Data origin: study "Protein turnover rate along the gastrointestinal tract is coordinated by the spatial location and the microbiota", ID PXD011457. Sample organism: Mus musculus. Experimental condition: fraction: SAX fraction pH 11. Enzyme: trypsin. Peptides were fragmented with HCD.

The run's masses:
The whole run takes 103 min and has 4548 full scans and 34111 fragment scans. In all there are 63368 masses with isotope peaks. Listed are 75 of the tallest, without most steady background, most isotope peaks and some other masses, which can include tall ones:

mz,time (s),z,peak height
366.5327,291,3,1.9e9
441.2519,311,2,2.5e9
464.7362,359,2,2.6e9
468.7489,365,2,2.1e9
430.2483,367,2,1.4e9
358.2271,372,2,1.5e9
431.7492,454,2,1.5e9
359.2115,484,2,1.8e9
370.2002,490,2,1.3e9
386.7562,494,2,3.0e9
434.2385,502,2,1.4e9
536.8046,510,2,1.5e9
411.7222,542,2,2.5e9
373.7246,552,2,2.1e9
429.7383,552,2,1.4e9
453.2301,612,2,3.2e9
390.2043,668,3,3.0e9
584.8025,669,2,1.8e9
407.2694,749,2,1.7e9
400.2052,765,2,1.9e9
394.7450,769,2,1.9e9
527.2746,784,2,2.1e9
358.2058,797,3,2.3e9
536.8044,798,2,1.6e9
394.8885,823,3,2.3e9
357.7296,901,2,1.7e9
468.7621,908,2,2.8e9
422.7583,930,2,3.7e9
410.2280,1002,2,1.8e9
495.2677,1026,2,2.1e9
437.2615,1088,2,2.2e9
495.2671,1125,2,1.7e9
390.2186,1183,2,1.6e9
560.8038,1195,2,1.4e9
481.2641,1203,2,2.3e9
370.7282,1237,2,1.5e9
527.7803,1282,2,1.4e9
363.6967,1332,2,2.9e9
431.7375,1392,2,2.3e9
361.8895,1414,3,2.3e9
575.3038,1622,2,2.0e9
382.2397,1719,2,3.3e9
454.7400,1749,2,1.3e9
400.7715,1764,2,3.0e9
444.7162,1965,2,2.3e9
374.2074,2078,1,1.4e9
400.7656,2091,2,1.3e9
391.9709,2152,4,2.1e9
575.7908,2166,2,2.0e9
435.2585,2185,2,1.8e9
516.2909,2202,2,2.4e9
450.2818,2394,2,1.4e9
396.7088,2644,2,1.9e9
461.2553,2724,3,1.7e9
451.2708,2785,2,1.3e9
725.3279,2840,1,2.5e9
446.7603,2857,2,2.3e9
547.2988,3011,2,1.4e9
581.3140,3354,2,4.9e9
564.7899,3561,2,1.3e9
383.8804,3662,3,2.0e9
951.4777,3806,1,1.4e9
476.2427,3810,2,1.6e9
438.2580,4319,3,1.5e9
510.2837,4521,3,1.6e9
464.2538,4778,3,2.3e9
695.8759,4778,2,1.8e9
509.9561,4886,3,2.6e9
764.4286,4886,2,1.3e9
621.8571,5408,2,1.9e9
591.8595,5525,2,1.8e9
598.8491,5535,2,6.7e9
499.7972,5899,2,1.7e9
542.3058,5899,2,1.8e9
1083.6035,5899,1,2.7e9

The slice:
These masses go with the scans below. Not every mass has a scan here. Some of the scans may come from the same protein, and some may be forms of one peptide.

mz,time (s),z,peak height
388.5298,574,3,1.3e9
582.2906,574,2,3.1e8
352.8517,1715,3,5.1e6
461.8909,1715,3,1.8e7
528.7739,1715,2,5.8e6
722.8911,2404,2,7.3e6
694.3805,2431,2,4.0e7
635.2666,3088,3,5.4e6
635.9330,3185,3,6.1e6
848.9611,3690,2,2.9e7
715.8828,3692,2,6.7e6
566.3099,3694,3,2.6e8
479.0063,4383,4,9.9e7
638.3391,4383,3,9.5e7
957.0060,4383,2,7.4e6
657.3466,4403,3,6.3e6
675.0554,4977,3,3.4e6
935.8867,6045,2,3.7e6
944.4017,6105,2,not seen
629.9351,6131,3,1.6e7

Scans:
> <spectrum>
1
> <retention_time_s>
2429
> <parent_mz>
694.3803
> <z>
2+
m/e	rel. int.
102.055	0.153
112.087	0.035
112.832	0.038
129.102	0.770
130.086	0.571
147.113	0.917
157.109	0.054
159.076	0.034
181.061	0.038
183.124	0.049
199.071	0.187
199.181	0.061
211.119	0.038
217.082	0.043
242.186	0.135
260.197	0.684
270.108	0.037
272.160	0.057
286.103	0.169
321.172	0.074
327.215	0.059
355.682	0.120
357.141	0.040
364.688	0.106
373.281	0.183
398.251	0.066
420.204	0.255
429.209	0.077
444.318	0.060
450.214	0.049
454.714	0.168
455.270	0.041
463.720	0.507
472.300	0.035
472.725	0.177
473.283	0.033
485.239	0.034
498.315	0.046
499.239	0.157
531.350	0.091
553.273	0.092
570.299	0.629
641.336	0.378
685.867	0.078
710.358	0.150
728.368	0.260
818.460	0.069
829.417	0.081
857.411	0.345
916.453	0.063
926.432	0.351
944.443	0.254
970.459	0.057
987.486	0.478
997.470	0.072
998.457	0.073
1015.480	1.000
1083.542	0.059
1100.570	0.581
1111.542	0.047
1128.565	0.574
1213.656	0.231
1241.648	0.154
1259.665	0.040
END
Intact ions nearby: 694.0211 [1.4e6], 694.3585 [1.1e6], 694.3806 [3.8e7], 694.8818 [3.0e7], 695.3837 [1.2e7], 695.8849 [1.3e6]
Ion assignments: 147.113 y1 +K; 260.197 y2 +L; 373.281 y3 +L; 444.318 y4 +A; 531.350 y5 +S; 818.460 y8 +ASE; 327.215 b3 +RAV; 398.251 b4 +A; 455.270 b5 +G; 570.299 b6 +D; 641.336 b7 +A; 321.172 b7 2+; 728.368 b8 +S; 364.688 b8 2+; 857.411 b9 +E; 429.209 b9 2+; 944.443 b10 +S; 472.725 b10 2+; 1015.480 b11 +A; 1128.565 b12 +L; 1241.648 b13 +L; 129.102 y1-H2O; 130.086 y1-NH3; 242.186 y2-H2O; 211.119 b2-NH3; 553.273 b6-NH3; 710.358 b8-H2O; 355.682 b8-H2O 2+; 420.204 b9-H2O 2+; 926.432 b10-H2O; 463.720 b10-H2O 2+; 997.470 b11-H2O; 998.457 b11-NH3; 499.239 b11-H2O 2+; 1111.542 b12-NH3; 829.417 a9; 916.453 a10; 987.486 a11; 1100.570 a12; 1213.656 a13; 685.867 p-NH3 2+; 159.076 internal-AS; 199.071 internal-SE-H2O; 217.082 internal-SE; 272.160 internal-SAL; 102.055 imm(E); 112.087 imm(R-NH3)
Potential peptides: {"RAVAGDASESALLK": "99%"}
Protein: Sodium/potassium-transporting ATPase subunit alpha-1 (Atp1a1, Q8VDN2)

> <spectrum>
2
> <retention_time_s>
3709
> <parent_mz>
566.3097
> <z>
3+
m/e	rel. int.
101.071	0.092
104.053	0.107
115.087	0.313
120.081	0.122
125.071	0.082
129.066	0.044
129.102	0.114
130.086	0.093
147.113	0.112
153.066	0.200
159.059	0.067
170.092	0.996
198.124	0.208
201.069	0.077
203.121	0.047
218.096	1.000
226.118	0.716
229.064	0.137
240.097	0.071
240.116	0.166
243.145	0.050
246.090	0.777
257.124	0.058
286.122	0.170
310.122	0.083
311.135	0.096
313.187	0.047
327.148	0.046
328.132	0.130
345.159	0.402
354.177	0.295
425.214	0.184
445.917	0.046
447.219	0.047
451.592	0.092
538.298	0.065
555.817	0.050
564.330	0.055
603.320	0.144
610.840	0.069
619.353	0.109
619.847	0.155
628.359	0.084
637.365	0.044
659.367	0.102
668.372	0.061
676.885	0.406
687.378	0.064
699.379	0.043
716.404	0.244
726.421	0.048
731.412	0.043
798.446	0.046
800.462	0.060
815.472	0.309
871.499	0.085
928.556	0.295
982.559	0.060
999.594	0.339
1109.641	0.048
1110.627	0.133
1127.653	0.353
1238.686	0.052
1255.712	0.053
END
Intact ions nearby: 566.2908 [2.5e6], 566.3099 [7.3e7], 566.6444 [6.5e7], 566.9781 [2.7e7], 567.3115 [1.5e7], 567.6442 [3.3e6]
Ion assignments: 147.113 y1 +K; 447.219 y4 +NGE; 603.320 y5 +R; 716.404 y6 +I; 815.472 y7 +V; 928.556 y8 +L; 999.594 y9 +A; 1127.653 y10 +Q; 564.330 y10 2+; 1255.712 y11 +Q; 628.359 y11 2+; 676.885 y12 2+ +P; 451.592 y12 3+; 726.421 y13 2+ +V; 246.090 b2 +NM; 345.159 b3 +V; 129.102 y1-H2O; 130.086 y1-NH3; 699.379 y6-NH3; 798.446 y7-NH3; 982.559 y9-NH3; 1109.641 y10-H2O; 1110.627 y10-NH3; 555.817 y10-NH3 2+; 1238.686 y11-NH3; 619.353 y11-H2O 2+; 619.847 y11-NH3 2+; 668.372 y12-NH3 2+; 229.064 b2-NH3; 327.148 b3-H2O; 328.132 b3-NH3; 218.096 a2; 198.124 internal-PQ-CO; 226.118 internal-PQ; 257.124 internal-QQ; 313.187 internal-QAL; 354.177 internal-PQQ; 425.214 internal-PQQA; 538.298 internal-PQQAL; 637.365 internal-PQQALV; 101.071 imm(Q); 104.053 imm(M)
Potential peptides: {"NMVPQQALVIRNGEK": "99%"}
Protein: Sodium/potassium-transporting ATPase subunit alpha-1 (Atp1a1, Q8VDN2)

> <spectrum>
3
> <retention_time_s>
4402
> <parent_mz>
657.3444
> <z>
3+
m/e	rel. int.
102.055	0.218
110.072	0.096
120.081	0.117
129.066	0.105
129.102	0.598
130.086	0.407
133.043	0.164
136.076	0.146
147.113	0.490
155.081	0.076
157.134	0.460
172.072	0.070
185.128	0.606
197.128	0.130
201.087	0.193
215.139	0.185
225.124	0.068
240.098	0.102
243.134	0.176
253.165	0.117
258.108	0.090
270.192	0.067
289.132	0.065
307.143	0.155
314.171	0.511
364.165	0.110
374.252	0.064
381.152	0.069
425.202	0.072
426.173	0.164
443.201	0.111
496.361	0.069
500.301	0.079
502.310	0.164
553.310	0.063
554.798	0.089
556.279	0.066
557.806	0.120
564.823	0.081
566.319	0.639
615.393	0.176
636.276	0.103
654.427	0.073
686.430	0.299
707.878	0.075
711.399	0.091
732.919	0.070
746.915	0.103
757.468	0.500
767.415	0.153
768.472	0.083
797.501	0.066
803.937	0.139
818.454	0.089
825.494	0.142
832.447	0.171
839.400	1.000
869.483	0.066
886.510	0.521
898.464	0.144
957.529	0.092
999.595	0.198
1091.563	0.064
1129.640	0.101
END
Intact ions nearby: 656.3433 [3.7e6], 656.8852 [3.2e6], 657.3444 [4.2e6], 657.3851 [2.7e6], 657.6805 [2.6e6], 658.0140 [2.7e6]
Ion assignments: 147.113 y1 +K; 307.143 y2 +C[+57.0215]; 364.165 y3 +G; 636.276 y6 +SAN; 566.319 y10 2+; 707.878 y13 2+ +PAD; 172.072 b2 +[+57.0215]-GG; 443.201 b4 +DR; 556.279 b5 +I; 839.400 b8 +PAD; 554.798 b10 2+ +LR; 711.399 b13 2+ +IIS; 746.915 b14 2+ +A; 803.937 b15 2+ +N; 832.447 b16 2+ +G; 129.102 y1-H2O; 130.086 y1-NH3; 289.132 y2-H2O; 557.806 y10-NH3 2+; 426.173 b4-NH3; 1091.563 b10-NH3; 496.361 internal-LRII; 553.310 internal-PADLR; 133.043 imm(C(cam))
Potential peptides: {"[+57.0215]-GGDRIPADLRIISANGC[+57.0215]K": "70%"}
Protein: Sodium/potassium-transporting ATPase subunit alpha-1 (Atp1a1, Q8VDN2), if the peptide is right

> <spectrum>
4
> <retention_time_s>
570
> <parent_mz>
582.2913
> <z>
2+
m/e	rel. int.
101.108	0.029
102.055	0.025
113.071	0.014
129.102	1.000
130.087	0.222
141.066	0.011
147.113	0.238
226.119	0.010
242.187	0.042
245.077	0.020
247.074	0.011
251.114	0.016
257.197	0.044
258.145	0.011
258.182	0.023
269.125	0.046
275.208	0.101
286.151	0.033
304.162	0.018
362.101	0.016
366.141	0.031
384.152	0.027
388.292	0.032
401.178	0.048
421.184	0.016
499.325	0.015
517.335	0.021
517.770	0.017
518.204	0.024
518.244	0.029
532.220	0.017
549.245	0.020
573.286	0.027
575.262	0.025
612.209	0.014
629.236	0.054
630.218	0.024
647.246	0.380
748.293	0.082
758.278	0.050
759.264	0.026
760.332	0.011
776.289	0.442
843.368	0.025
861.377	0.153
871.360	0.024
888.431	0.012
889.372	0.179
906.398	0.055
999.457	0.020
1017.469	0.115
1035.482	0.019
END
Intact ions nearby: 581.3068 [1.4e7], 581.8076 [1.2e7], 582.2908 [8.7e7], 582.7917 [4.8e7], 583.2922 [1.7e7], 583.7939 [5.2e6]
Ion assignments: 147.113 y1 +K; 275.208 y2 +K; 388.292 y3 +L; 517.335 y4 +E; 517.770 y8 2+; 286.151 b2 +ER; 401.178 b3 +D; 532.220 b4 +M; 647.246 b5 +D; 776.289 b6 +E; 889.372 b7 +L; 1017.469 b8 +K; 129.102 y1-H2O; 130.087 y1-NH3; 257.197 y2-H2O; 258.182 y2-NH3; 499.325 y4-H2O; 269.125 b2-NH3; 384.152 b3-NH3; 629.236 b5-H2O; 630.218 b5-NH3; 758.278 b6-H2O; 759.264 b6-NH3; 871.360 b7-H2O; 999.457 b8-H2O; 102.055 a1; 748.293 a6; 861.377 a7; 573.286 p-H2O 2+; 242.187 internal-LK; 245.077 internal-DE; 247.074 internal-DM; 362.101 internal-DMD; 518.204 internal-RDMD; 101.108 imm(K)
Potential peptides: {"ERDMDELKK": "99%"}
Protein: Sodium/potassium-transporting ATPase subunit alpha-1 (Atp1a1, Q8VDN2)

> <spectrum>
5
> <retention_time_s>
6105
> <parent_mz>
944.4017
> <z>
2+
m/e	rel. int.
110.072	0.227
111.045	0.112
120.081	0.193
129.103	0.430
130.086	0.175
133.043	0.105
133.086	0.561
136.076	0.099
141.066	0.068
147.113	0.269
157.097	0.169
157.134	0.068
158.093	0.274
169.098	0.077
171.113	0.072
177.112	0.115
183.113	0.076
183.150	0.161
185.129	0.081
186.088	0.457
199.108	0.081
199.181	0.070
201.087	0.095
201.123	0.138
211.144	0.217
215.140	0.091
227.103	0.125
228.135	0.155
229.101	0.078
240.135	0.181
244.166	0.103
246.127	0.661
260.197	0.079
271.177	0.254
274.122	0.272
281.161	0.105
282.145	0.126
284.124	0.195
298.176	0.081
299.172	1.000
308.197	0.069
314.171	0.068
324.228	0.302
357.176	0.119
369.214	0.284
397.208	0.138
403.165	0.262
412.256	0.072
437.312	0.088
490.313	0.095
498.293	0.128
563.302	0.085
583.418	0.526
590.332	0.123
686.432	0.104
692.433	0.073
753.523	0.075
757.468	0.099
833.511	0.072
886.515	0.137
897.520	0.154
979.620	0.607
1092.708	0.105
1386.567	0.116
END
Ion assignments: 147.113 y1 +K; 563.302 y4 +MRE; 1386.567 y11; 274.122 b2 +C[+57.0215]I; 403.165 b3 +E; 129.103 y1-H2O; 130.086 y1-NH3; 133.043 a1; 246.127 a2
Potential peptides: {"C[+57.0215]IEVC[+57.0215]C[+57.0215]GSVMEMREK": "90%"}
Protein: Sodium/potassium-transporting ATPase subunit alpha-1 (Atp1a1, Q8VDN2)

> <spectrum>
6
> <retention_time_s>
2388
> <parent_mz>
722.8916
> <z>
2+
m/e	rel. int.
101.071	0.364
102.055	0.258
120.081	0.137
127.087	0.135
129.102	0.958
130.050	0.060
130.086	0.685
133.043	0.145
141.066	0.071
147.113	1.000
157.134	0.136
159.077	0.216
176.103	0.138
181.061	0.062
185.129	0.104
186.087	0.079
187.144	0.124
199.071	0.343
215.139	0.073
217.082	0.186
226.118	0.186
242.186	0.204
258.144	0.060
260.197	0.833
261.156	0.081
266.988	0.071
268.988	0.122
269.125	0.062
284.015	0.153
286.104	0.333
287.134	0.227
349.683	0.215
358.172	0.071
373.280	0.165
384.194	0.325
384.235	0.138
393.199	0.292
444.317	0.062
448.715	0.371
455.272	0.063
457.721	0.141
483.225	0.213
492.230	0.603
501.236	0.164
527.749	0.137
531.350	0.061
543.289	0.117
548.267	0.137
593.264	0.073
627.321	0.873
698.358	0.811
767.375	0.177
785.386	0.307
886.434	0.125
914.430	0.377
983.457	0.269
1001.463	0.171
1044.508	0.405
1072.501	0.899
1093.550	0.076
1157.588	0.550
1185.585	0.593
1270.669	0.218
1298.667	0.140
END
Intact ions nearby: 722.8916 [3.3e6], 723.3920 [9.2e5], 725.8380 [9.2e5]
Ion assignments: -
Potential peptides: no peptide assigned

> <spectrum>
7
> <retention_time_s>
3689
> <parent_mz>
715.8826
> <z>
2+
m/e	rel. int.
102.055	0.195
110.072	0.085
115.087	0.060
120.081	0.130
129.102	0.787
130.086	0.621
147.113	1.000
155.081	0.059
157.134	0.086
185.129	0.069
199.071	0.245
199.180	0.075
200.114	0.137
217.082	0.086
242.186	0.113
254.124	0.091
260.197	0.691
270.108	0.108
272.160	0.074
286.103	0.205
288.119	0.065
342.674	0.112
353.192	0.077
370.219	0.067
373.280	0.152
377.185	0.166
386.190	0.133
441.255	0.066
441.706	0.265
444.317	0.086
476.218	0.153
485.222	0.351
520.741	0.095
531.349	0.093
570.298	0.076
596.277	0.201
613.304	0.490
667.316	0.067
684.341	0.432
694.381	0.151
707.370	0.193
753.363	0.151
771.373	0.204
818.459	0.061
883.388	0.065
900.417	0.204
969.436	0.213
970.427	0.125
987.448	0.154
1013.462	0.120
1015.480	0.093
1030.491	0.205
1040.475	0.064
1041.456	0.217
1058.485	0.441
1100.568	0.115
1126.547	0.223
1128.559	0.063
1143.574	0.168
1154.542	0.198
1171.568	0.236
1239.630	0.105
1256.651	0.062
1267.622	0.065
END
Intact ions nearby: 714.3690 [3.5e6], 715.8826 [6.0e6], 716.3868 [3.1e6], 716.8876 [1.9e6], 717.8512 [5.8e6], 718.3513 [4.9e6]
Compared with scan 1, this peptide measures about 43.00 Da heavier. Recurring here: scan 1's y1, y2, y3, y4, y5 and y8. Moved by the same mass, divided by the ion's charge: that scan's b3 to 370.219, b4 to 441.255, b6 to 613.304, b7 to 684.341, b7 2+ to 342.674.
Ion assignments: 147.113 y1 +K; 260.197 y2 +L; 373.280 y3 +L; 444.317 y4 +A; 531.349 y5 +S; 818.459 y8 +ASE; 200.114 b1 +[+43.0058]-R; 370.219 b3 +AV; 441.255 b4 +A; 613.304 b6 +GD; 684.341 b7 +A; 342.674 b7 2+; 771.373 b8 +S; 386.190 b8 2+; 900.417 b9 +E; 987.448 b10 +S; 1058.485 b11 +A; 1171.568 b12 +L; 129.102 y1-H2O; 130.086 y1-NH3; 242.186 y2-H2O; 254.124 b2-NH3; 353.192 b3-NH3; 596.277 b6-NH3; 667.316 b7-NH3; 753.363 b8-H2O; 377.185 b8-H2O 2+; 883.388 b9-NH3; 441.706 b9-H2O 2+; 969.436 b10-H2O; 970.427 b10-NH3; 485.222 b10-H2O 2+; 1040.475 b11-H2O; 1041.456 b11-NH3; 520.741 b11-H2O 2+; 1154.542 b12-NH3; 1267.622 b13-NH3; 1030.491 a11; 1143.574 a12; 707.370 p-NH3 2+; 157.134 internal-AL-CO; 185.129 internal-AL; 199.071 internal-SE-H2O; 217.082 internal-SE; 270.108 internal-ASE-H2O; 272.160 internal-SAL; 288.119 internal-ASE; 102.055 imm(E)
Potential peptides: {"[+43.0058]-RAVAGDASESALLK": "85%"}
Protein: Sodium/potassium-transporting ATPase subunit alpha-1 (Atp1a1, Q8VDN2)

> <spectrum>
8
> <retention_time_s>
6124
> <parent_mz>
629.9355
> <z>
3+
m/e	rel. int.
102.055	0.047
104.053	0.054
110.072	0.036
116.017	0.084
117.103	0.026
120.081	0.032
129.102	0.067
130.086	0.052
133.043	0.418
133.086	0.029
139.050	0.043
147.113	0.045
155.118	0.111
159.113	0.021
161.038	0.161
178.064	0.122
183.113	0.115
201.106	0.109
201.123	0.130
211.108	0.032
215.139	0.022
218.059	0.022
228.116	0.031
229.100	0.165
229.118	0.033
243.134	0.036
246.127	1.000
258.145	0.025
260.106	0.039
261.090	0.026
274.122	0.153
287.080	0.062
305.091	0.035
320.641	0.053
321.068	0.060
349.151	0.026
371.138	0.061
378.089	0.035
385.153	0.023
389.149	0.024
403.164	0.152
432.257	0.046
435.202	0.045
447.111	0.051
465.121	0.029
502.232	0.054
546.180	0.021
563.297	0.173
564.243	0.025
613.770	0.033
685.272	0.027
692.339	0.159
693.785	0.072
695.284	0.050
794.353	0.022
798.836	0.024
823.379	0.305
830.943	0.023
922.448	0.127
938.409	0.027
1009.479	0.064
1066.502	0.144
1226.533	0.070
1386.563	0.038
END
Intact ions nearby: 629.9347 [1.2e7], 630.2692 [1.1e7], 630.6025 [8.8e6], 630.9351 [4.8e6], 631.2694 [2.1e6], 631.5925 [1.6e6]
The same neutral mass as scan 5, in a different charge state and at about the same time. The peaks in common include that scan's b2, b3, y1, y4 and y11.
Ion assignments: 147.113 y1 +K; 432.257 y3 +RE; 563.297 y4 +M; 692.339 y5 +E; 823.379 y6 +M; 922.448 y7 +V; 1009.479 y8 +S; 1066.502 y9 +G; 1226.533 y10 +C[+57.0215]; 613.770 y10 2+; 1386.563 y11 +C[+57.0215]; 693.785 y11 2+; 274.122 b2 +C[+57.0215]I; 403.164 b3 +E; 502.232 b4 +V; 129.102 y1-H2O; 130.086 y1-NH3; 258.145 y2-H2O; 685.272 y11-NH3 2+; 798.836 y13-H2O 2+; 385.153 b3-H2O; 133.043 a1; 246.127 a2; 201.123 internal-EV-CO; 211.108 internal-EV-H2O; 215.139 internal-IE-CO; 218.059 internal-C[+57.0215]G; 229.118 internal-EV; 243.134 internal-IE; 260.106 internal-VC[+57.0215]; 261.090 internal-ME; 287.080 internal-C[+57.0215]GS-H2O; 305.091 internal-C[+57.0215]GS; 321.068 internal-C[+57.0215]C[+57.0215]; 371.138 internal-EVC[+57.0215]-H2O; 378.089 internal-C[+57.0215]C[+57.0215]G; 389.149 internal-EVC[+57.0215]; 465.121 internal-C[+57.0215]C[+57.0215]GS; 102.055 imm(E); 104.053 imm(M)
Potential peptides: {"C[+57.0215]IEVC[+57.0215]C[+57.0215]GSVMEMREK": "99%"}
Protein: Sodium/potassium-transporting ATPase subunit alpha-1 (Atp1a1, Q8VDN2)

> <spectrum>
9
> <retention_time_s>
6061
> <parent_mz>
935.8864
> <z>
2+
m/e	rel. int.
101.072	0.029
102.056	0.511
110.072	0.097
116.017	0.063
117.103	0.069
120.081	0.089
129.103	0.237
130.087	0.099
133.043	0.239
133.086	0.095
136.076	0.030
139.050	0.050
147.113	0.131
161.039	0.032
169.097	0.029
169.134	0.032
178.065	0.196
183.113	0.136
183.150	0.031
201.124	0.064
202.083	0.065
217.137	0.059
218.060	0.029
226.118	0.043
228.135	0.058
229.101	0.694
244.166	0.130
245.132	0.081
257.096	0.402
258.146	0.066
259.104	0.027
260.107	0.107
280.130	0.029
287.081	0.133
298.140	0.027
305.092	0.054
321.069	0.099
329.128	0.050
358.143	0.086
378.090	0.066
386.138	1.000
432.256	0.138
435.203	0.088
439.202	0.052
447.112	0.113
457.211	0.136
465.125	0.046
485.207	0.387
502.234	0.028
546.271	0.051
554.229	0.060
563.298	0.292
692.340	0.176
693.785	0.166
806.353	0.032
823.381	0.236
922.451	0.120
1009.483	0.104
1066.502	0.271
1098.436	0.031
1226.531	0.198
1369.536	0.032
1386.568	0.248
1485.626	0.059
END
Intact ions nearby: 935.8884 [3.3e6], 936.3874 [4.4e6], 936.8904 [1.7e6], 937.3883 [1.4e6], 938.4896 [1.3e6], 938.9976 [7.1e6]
Against scan 8, the neutral mass is about 17.03 Da lighter. Shared peaks include scan 8's y5, y6, y7, y8, y9, y10, y11 and y11 2+. Shifted by that mass: scan 8's b2 to 257.096, b3 to 386.138, b4 to 485.207.
Ion assignments: 147.113 y1 +K; 432.256 y3 +RE; 563.298 y4 +M; 692.340 y5 +E; 823.381 y6 +M; 922.451 y7 +V; 1009.483 y8 +S; 1066.502 y9 +G; 1226.531 y10 +C[+57.0215]; 1386.568 y11 +C[+57.0215]; 693.785 y11 2+; 1485.626 y12 +V; 257.096 b2 +C[+39.9949]I; 386.138 b3 +E; 485.207 b4 +V; 129.103 y1-H2O; 130.087 y1-NH3; 258.146 y2-H2O; 546.271 y4-NH3; 806.353 y6-NH3; 1369.536 y11-NH3; 116.017 a1; 229.101 a2; 358.143 a3; 457.211 a4; 218.060 internal-C[+57.0215]G; 260.107 internal-VC[+57.0215]; 287.081 internal-C[+57.0215]GS-H2O; 305.092 internal-C[+57.0215]GS; 321.069 internal-C[+57.0215]C[+57.0215]; 378.090 internal-C[+57.0215]C[+57.0215]G; 465.125 internal-C[+57.0215]C[+57.0215]GS; 502.234 internal-IEVC[+57.0215]; 102.056 imm(E); 133.043 imm(C(cam))
Potential peptides: {"C[+39.9949]IEVC[+57.0215]C[+57.0215]GSVMEMREK": "75%"}
Protein: Sodium/potassium-transporting ATPase subunit alpha-1 (Atp1a1, Q8VDN2), if the peptide is right

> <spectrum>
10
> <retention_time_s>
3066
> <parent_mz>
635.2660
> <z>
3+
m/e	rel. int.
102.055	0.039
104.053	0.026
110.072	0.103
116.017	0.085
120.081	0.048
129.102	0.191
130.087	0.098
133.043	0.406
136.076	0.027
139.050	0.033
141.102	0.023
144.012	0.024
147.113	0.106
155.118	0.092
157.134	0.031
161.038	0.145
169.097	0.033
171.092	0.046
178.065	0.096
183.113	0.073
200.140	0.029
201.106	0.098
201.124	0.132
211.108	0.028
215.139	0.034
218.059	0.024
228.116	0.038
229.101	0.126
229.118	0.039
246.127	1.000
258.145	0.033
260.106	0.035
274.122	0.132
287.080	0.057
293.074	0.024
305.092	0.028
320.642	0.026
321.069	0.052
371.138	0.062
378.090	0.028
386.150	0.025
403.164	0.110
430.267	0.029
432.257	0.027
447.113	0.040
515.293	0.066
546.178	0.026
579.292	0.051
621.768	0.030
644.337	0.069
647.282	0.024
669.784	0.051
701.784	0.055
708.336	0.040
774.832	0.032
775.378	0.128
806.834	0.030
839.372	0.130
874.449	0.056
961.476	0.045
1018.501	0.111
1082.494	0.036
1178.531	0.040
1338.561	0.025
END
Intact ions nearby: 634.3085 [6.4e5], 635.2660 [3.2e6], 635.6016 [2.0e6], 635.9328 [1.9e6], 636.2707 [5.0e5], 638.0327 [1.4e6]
Compared with scan 5, this peptide measures about 15.99 Da heavier. Shared peaks include that scan's b2, b3 and y1. Shifted by that mass: scan 5's y4 to 579.292.
Ion assignments: 147.113 y1 +K; 432.257 y3 +RE; 579.292 y4 +M[+15.9949]; 708.336 y5 +E; 839.372 y6 +M; 1082.494 y9 +GSV; 621.768 y10 2+ +C[+57.0215]; 701.784 y11 2+ +C[+57.0215]; 274.122 b2 +C[+57.0215]I; 403.164 b3 +E; 129.102 y1-H2O; 130.087 y1-NH3; 258.145 y2-H2O; 515.293 y4-CH4SO; 644.337 y5-CH4SO; 775.378 y6-CH4SO; 874.449 y7-CH4SO; 961.476 y8-CH4SO; 1018.501 y9-CH4SO; 1178.531 y10-CH4SO; 1338.561 y11-CH4SO; 669.784 y11-CH4SO 2+; 806.834 y13-H2O 2+; 133.043 a1; 246.127 a2; 201.124 internal-EV-CO; 211.108 internal-EV-H2O; 218.059 internal-C[+57.0215]G; 229.118 internal-EV; 260.106 internal-VC[+57.0215]; 287.080 internal-C[+57.0215]GS-H2O; 293.074 internal-C[+57.0215]C[+57.0215]-CO; 305.092 internal-C[+57.0215]GS; 321.069 internal-C[+57.0215]C[+57.0215]; 378.090 internal-C[+57.0215]C[+57.0215]G; 102.055 imm(E); 104.053 imm(M)
Potential peptides: {"C[+57.0215]IEVC[+57.0215]C[+57.0215]GSVMEM[+15.9949]REK": "99%"}
Protein: Sodium/potassium-transporting ATPase subunit alpha-1 (Atp1a1, Q8VDN2)

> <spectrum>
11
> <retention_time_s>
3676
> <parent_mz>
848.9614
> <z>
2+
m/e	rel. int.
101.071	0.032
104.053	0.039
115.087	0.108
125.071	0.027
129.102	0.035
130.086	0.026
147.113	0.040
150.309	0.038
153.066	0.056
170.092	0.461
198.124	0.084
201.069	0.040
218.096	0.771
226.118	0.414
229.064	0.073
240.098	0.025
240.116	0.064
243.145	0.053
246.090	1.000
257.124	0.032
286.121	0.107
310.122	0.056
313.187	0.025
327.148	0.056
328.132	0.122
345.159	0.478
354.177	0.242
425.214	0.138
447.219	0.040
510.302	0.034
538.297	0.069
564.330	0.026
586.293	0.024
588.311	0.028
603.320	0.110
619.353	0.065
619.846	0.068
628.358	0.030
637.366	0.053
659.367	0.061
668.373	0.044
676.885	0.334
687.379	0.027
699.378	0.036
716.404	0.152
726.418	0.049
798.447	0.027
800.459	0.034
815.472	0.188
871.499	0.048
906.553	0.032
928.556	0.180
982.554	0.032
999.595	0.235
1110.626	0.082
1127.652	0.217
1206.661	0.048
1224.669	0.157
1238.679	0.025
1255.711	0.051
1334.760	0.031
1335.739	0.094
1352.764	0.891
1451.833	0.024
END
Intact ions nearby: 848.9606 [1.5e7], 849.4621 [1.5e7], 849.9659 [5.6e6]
The same neutral mass as scan 2, at another charge. Shared peaks include that scan's y8, y9, y10, y10 2+, y11, y11 2+, y12 2+ and y13 2+.
Ion assignments: 147.113 y1 +K; 447.219 y4 +NGE; 603.320 y5 +R; 716.404 y6 +I; 815.472 y7 +V; 928.556 y8 +L; 999.595 y9 +A; 1127.652 y10 +Q; 564.330 y10 2+; 1255.711 y11 +Q; 628.358 y11 2+; 1352.764 y12 +P; 676.885 y12 2+; 1451.833 y13 +V; 726.418 y13 2+; 246.090 b2 +NM; 345.159 b3 +V; 129.102 y1-H2O; 130.086 y1-NH3; 586.293 y5-NH3; 699.378 y6-NH3; 798.447 y7-NH3; 1110.626 y10-NH3; 1238.679 y11-NH3; 619.353 y11-H2O 2+; 619.846 y11-NH3 2+; 1334.760 y12-H2O; 1335.739 y12-NH3; 668.373 y12-NH3 2+; 229.064 b2-NH3; 327.148 b3-H2O; 328.132 b3-NH3; 218.096 a2; 198.124 internal-PQ-CO; 226.118 internal-PQ; 257.124 internal-QQ; 313.187 internal-QAL; 354.177 internal-PQQ; 425.214 internal-PQQA; 538.297 internal-PQQAL; 637.366 internal-PQQALV; 101.071 imm(Q); 104.053 imm(M)
Potential peptides: {"NMVPQQALVIRNGEK": "99%"}
Protein: Sodium/potassium-transporting ATPase subunit alpha-1 (Atp1a1, Q8VDN2)

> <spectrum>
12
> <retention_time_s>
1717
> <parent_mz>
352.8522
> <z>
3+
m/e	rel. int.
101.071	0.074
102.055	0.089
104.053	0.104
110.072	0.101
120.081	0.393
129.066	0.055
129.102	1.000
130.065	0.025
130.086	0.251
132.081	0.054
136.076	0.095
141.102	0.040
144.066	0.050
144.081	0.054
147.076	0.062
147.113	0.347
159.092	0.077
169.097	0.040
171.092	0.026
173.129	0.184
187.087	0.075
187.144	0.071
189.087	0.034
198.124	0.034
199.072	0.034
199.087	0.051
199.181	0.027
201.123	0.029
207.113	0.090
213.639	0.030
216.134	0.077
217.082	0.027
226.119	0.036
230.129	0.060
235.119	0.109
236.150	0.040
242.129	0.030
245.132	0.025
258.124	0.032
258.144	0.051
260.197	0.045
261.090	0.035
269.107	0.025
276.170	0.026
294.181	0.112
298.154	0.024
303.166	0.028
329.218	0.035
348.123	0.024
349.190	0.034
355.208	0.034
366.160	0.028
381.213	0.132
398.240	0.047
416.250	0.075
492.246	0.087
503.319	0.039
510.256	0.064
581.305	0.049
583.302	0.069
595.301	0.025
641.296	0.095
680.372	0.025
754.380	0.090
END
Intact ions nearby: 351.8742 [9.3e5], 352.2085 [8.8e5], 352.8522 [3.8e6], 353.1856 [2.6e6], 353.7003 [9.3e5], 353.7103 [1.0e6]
Ion assignments: 147.113 y1 +K; 294.181 y2 +F; 381.213 y3 +S; 510.256 y4 +E; 641.296 y5 +M; 754.380 y6 +I; 303.166 b3 +SSK; 416.250 b4 +I; 129.102 y1-H2O; 130.086 y1-NH3; 276.170 y2-H2O; 492.246 y4-H2O; 398.240 b4-H2O; 147.076 a2; 329.218 internal-SKI; 348.123 internal-MES; 102.055 imm(E); 104.053 imm(M); 120.081 imm(F)
Potential peptides: {"SSKIMESFK": "99%"}
Protein: Sodium/potassium-transporting ATPase subunit alpha-1 (Atp1a1, Q8VDN2) (or a close relative)

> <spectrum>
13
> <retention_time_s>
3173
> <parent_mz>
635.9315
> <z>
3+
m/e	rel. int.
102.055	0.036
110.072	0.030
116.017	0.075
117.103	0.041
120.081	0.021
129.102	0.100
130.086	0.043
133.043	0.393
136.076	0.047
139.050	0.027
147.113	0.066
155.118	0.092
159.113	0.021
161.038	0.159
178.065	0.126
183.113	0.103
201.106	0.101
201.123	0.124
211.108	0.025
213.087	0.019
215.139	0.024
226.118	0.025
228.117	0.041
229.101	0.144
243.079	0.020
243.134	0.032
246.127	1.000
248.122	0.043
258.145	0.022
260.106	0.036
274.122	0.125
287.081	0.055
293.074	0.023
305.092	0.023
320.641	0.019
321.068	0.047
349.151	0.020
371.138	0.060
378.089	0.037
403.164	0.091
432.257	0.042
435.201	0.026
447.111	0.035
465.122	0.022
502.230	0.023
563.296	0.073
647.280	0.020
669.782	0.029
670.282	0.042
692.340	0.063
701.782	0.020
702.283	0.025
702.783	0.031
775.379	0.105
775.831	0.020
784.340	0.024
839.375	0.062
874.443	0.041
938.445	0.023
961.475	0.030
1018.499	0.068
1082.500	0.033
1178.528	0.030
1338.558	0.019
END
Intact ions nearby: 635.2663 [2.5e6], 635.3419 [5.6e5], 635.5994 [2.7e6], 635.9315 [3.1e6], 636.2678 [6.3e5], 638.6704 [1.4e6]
Ion assignments: 147.113 y1 +K; 432.257 y3 +RE; 563.296 y4 +M; 692.340 y5 +E; 839.375 y6 +M[+15.9949]; 938.445 y7 +V; 1082.500 y9 +GS; 701.782 y11 2+ +C[+57.0215]C[+57.0215]; 274.122 b2 +C[+57.0215]I; 403.164 b3 +E; 502.230 b4 +V; 129.102 y1-H2O; 130.086 y1-NH3; 258.145 y2-H2O; 775.379 y6-CH4SO; 874.443 y7-CH4SO; 961.475 y8-CH4SO; 1018.499 y9-CH4SO; 1178.528 y10-CH4SO; 1338.558 y11-CH4SO; 669.782 y11-CH4SO 2+; 133.043 a1; 246.127 a2; 215.139 internal-IE-CO; 243.134 internal-IE; 260.106 internal-VC[+57.0215]; 287.081 internal-C[+57.0215]GS-H2O; 293.074 internal-C[+57.0215]C[+57.0215]-CO; 305.092 internal-C[+57.0215]GS; 321.068 internal-C[+57.0215]C[+57.0215]; 378.089 internal-C[+57.0215]C[+57.0215]G; 465.122 internal-C[+57.0215]C[+57.0215]GS; 102.055 imm(E); 670.282 y11-CH4SO 2+ isotope; 702.283 y11 2+ isotope; 702.783 y11 2+ 2nd isotope
Potential peptides: {"C[+57.0215]IEVC[+57.0215]C[+57.0215]GSVM[+15.9949]EMREK selected as M+2": "90%"}
Protein: Sodium/potassium-transporting ATPase subunit alpha-1 (Atp1a1, Q8VDN2)

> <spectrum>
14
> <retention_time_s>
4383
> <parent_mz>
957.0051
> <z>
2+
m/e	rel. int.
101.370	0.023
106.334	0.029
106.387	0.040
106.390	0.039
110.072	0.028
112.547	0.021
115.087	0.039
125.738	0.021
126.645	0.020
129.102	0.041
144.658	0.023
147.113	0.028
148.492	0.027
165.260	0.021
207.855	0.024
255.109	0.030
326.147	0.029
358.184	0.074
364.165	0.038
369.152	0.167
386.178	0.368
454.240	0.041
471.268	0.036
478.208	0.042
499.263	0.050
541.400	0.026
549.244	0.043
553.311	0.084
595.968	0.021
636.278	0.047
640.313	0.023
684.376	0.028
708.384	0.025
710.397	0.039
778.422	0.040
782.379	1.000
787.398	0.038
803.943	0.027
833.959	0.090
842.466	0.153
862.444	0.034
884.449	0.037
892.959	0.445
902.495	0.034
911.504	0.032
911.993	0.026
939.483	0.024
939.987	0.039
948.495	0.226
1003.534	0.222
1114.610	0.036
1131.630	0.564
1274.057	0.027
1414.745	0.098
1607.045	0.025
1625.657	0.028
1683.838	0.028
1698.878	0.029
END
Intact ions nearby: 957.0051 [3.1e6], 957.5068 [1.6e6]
Ion assignments: 147.113 y1 +K; 364.165 y3 +GC[+57.0215]; 478.208 y4 +N; 549.244 y5 +A; 636.278 y6 +S; 862.444 y8 +II; 1131.630 y10 +LR; 1414.745 y13 +PAD; 842.466 y15 2+ +RI; 386.178 b4; 499.263 b5 +I; 782.379 b8 +PAD; 803.943 b16 2+; 129.102 y1-H2O; 1114.610 y10-NH3; 833.959 y15-NH3 2+; 369.152 b4-NH3; 358.184 a4; 471.268 a5; 948.495 p-NH3 2+; 553.311 internal-PADLR
Potential peptides: {"GGDRIPADLRIISANGC[+57.0215]K": "99%"}
Protein: Sodium/potassium-transporting ATPase subunit alpha-1 (Atp1a1, Q8VDN2)

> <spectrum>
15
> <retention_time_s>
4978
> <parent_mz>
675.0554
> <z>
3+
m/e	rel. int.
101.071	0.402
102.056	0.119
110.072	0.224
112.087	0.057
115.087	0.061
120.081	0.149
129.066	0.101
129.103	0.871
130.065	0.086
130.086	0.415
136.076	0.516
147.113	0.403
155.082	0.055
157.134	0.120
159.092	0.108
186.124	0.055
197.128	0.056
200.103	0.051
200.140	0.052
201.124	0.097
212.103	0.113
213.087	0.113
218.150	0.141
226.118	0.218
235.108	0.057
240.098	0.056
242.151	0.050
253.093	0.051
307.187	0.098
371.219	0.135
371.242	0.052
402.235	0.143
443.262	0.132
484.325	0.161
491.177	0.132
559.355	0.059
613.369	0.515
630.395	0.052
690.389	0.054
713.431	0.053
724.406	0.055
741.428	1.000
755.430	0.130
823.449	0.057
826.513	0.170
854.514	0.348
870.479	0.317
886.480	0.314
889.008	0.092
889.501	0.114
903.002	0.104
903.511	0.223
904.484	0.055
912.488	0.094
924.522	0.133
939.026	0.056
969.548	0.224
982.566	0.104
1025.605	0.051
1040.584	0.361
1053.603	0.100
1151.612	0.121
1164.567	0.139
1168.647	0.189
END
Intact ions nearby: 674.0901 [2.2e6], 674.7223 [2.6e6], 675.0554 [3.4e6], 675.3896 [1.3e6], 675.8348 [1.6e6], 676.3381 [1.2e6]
Ion assignments: 147.113 y1 +K; 218.150 y2 +A; 443.262 y4 +PQ; 870.479 y8; 969.548 y9 +V; 1040.584 y10 +A; 1168.647 y11 +Q; 371.242 b3 +RLT; 186.124 b3 2+; 484.325 b4 +L; 613.369 b5 +E; 307.187 b5 2+; 741.428 b6 +Q; 371.219 b6 2+; 854.514 b7 +L; 982.566 b8 +Q; 1053.603 b9 +A; 903.002 b16 2+; 129.103 y1-H2O; 130.086 y1-NH3; 200.140 y2-H2O; 201.124 y2-NH3; 1151.612 y11-NH3; 924.522 y17-H2O 2+; 724.406 b6-NH3; 713.431 a6; 826.513 a7; 1025.605 a9; 200.103 internal-QA; 226.118 internal-PQ; 242.151 internal-QL; 101.071 imm(Q); 102.056 imm(E); 112.087 imm(R-NH3); 903.511 b16 2+ isotope
Potential peptides: {"RLTLEQLQAVEARAPQAK selected as M+1": "99%"}
Protein: U8 snoRNA-decapping enzyme (Nudt16, Q6P3D0)

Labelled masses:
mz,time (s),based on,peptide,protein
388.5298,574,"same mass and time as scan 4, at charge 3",ERDMDELKK,Atp1a1
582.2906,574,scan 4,ERDMDELKK,Atp1a1
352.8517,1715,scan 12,SSKIMESFK,Atp1a1 (or a close relative)
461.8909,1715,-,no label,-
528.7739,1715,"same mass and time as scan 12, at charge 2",SSKIMESFK,Atp1a1 (or a close relative)
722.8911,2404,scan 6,no label,-
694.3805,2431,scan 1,RAVAGDASESALLK,Atp1a1
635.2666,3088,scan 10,C[+57.0215]IEVC[+57.0215]C[+57.0215]GSVMEM[+15.9949]REK,Atp1a1
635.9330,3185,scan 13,C[+57.0215]IEVC[+57.0215]C[+57.0215]GSVM[+15.9949]EMREK selected as M+2,Atp1a1
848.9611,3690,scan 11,NMVPQQALVIRNGEK,Atp1a1
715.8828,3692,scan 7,[+43.0058]-RAVAGDASESALLK,Atp1a1
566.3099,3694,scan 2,NMVPQQALVIRNGEK,Atp1a1
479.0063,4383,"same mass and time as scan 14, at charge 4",GGDRIPADLRIISANGC[+57.0215]K,Atp1a1
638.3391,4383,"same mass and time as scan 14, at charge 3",GGDRIPADLRIISANGC[+57.0215]K,Atp1a1
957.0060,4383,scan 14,GGDRIPADLRIISANGC[+57.0215]K,Atp1a1
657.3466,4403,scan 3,[+57.0215]-GGDRIPADLRIISANGC[+57.0215]K (uncertain),"Atp1a1, if the peptide is right"
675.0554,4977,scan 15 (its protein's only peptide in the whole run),RLTLEQLQAVEARAPQAK selected as M+1,Nudt16 (rests on one peptide)
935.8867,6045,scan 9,C[+39.9949]IEVC[+57.0215]C[+57.0215]GSVMEMREK (uncertain),"Atp1a1, if the peptide is right"
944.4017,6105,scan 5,C[+57.0215]IEVC[+57.0215]C[+57.0215]GSVMEMREK,Atp1a1
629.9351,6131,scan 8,C[+57.0215]IEVC[+57.0215]C[+57.0215]GSVMEMREK,Atp1a1

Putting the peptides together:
- Scans 1, 2, 4, 5, 7, 8, 10, 11, 12, 13 and 14: 6 peptides of Sodium/potassium-transporting ATPase subunit alpha-1 (Atp1a1, Q8VDN2). These scans cover residues 29-37, 154-177, 195-212 and 445-473 of its 1023 residues. 1 of the peptides could also come from a close relative. Scans 3 and 9 may belong here too.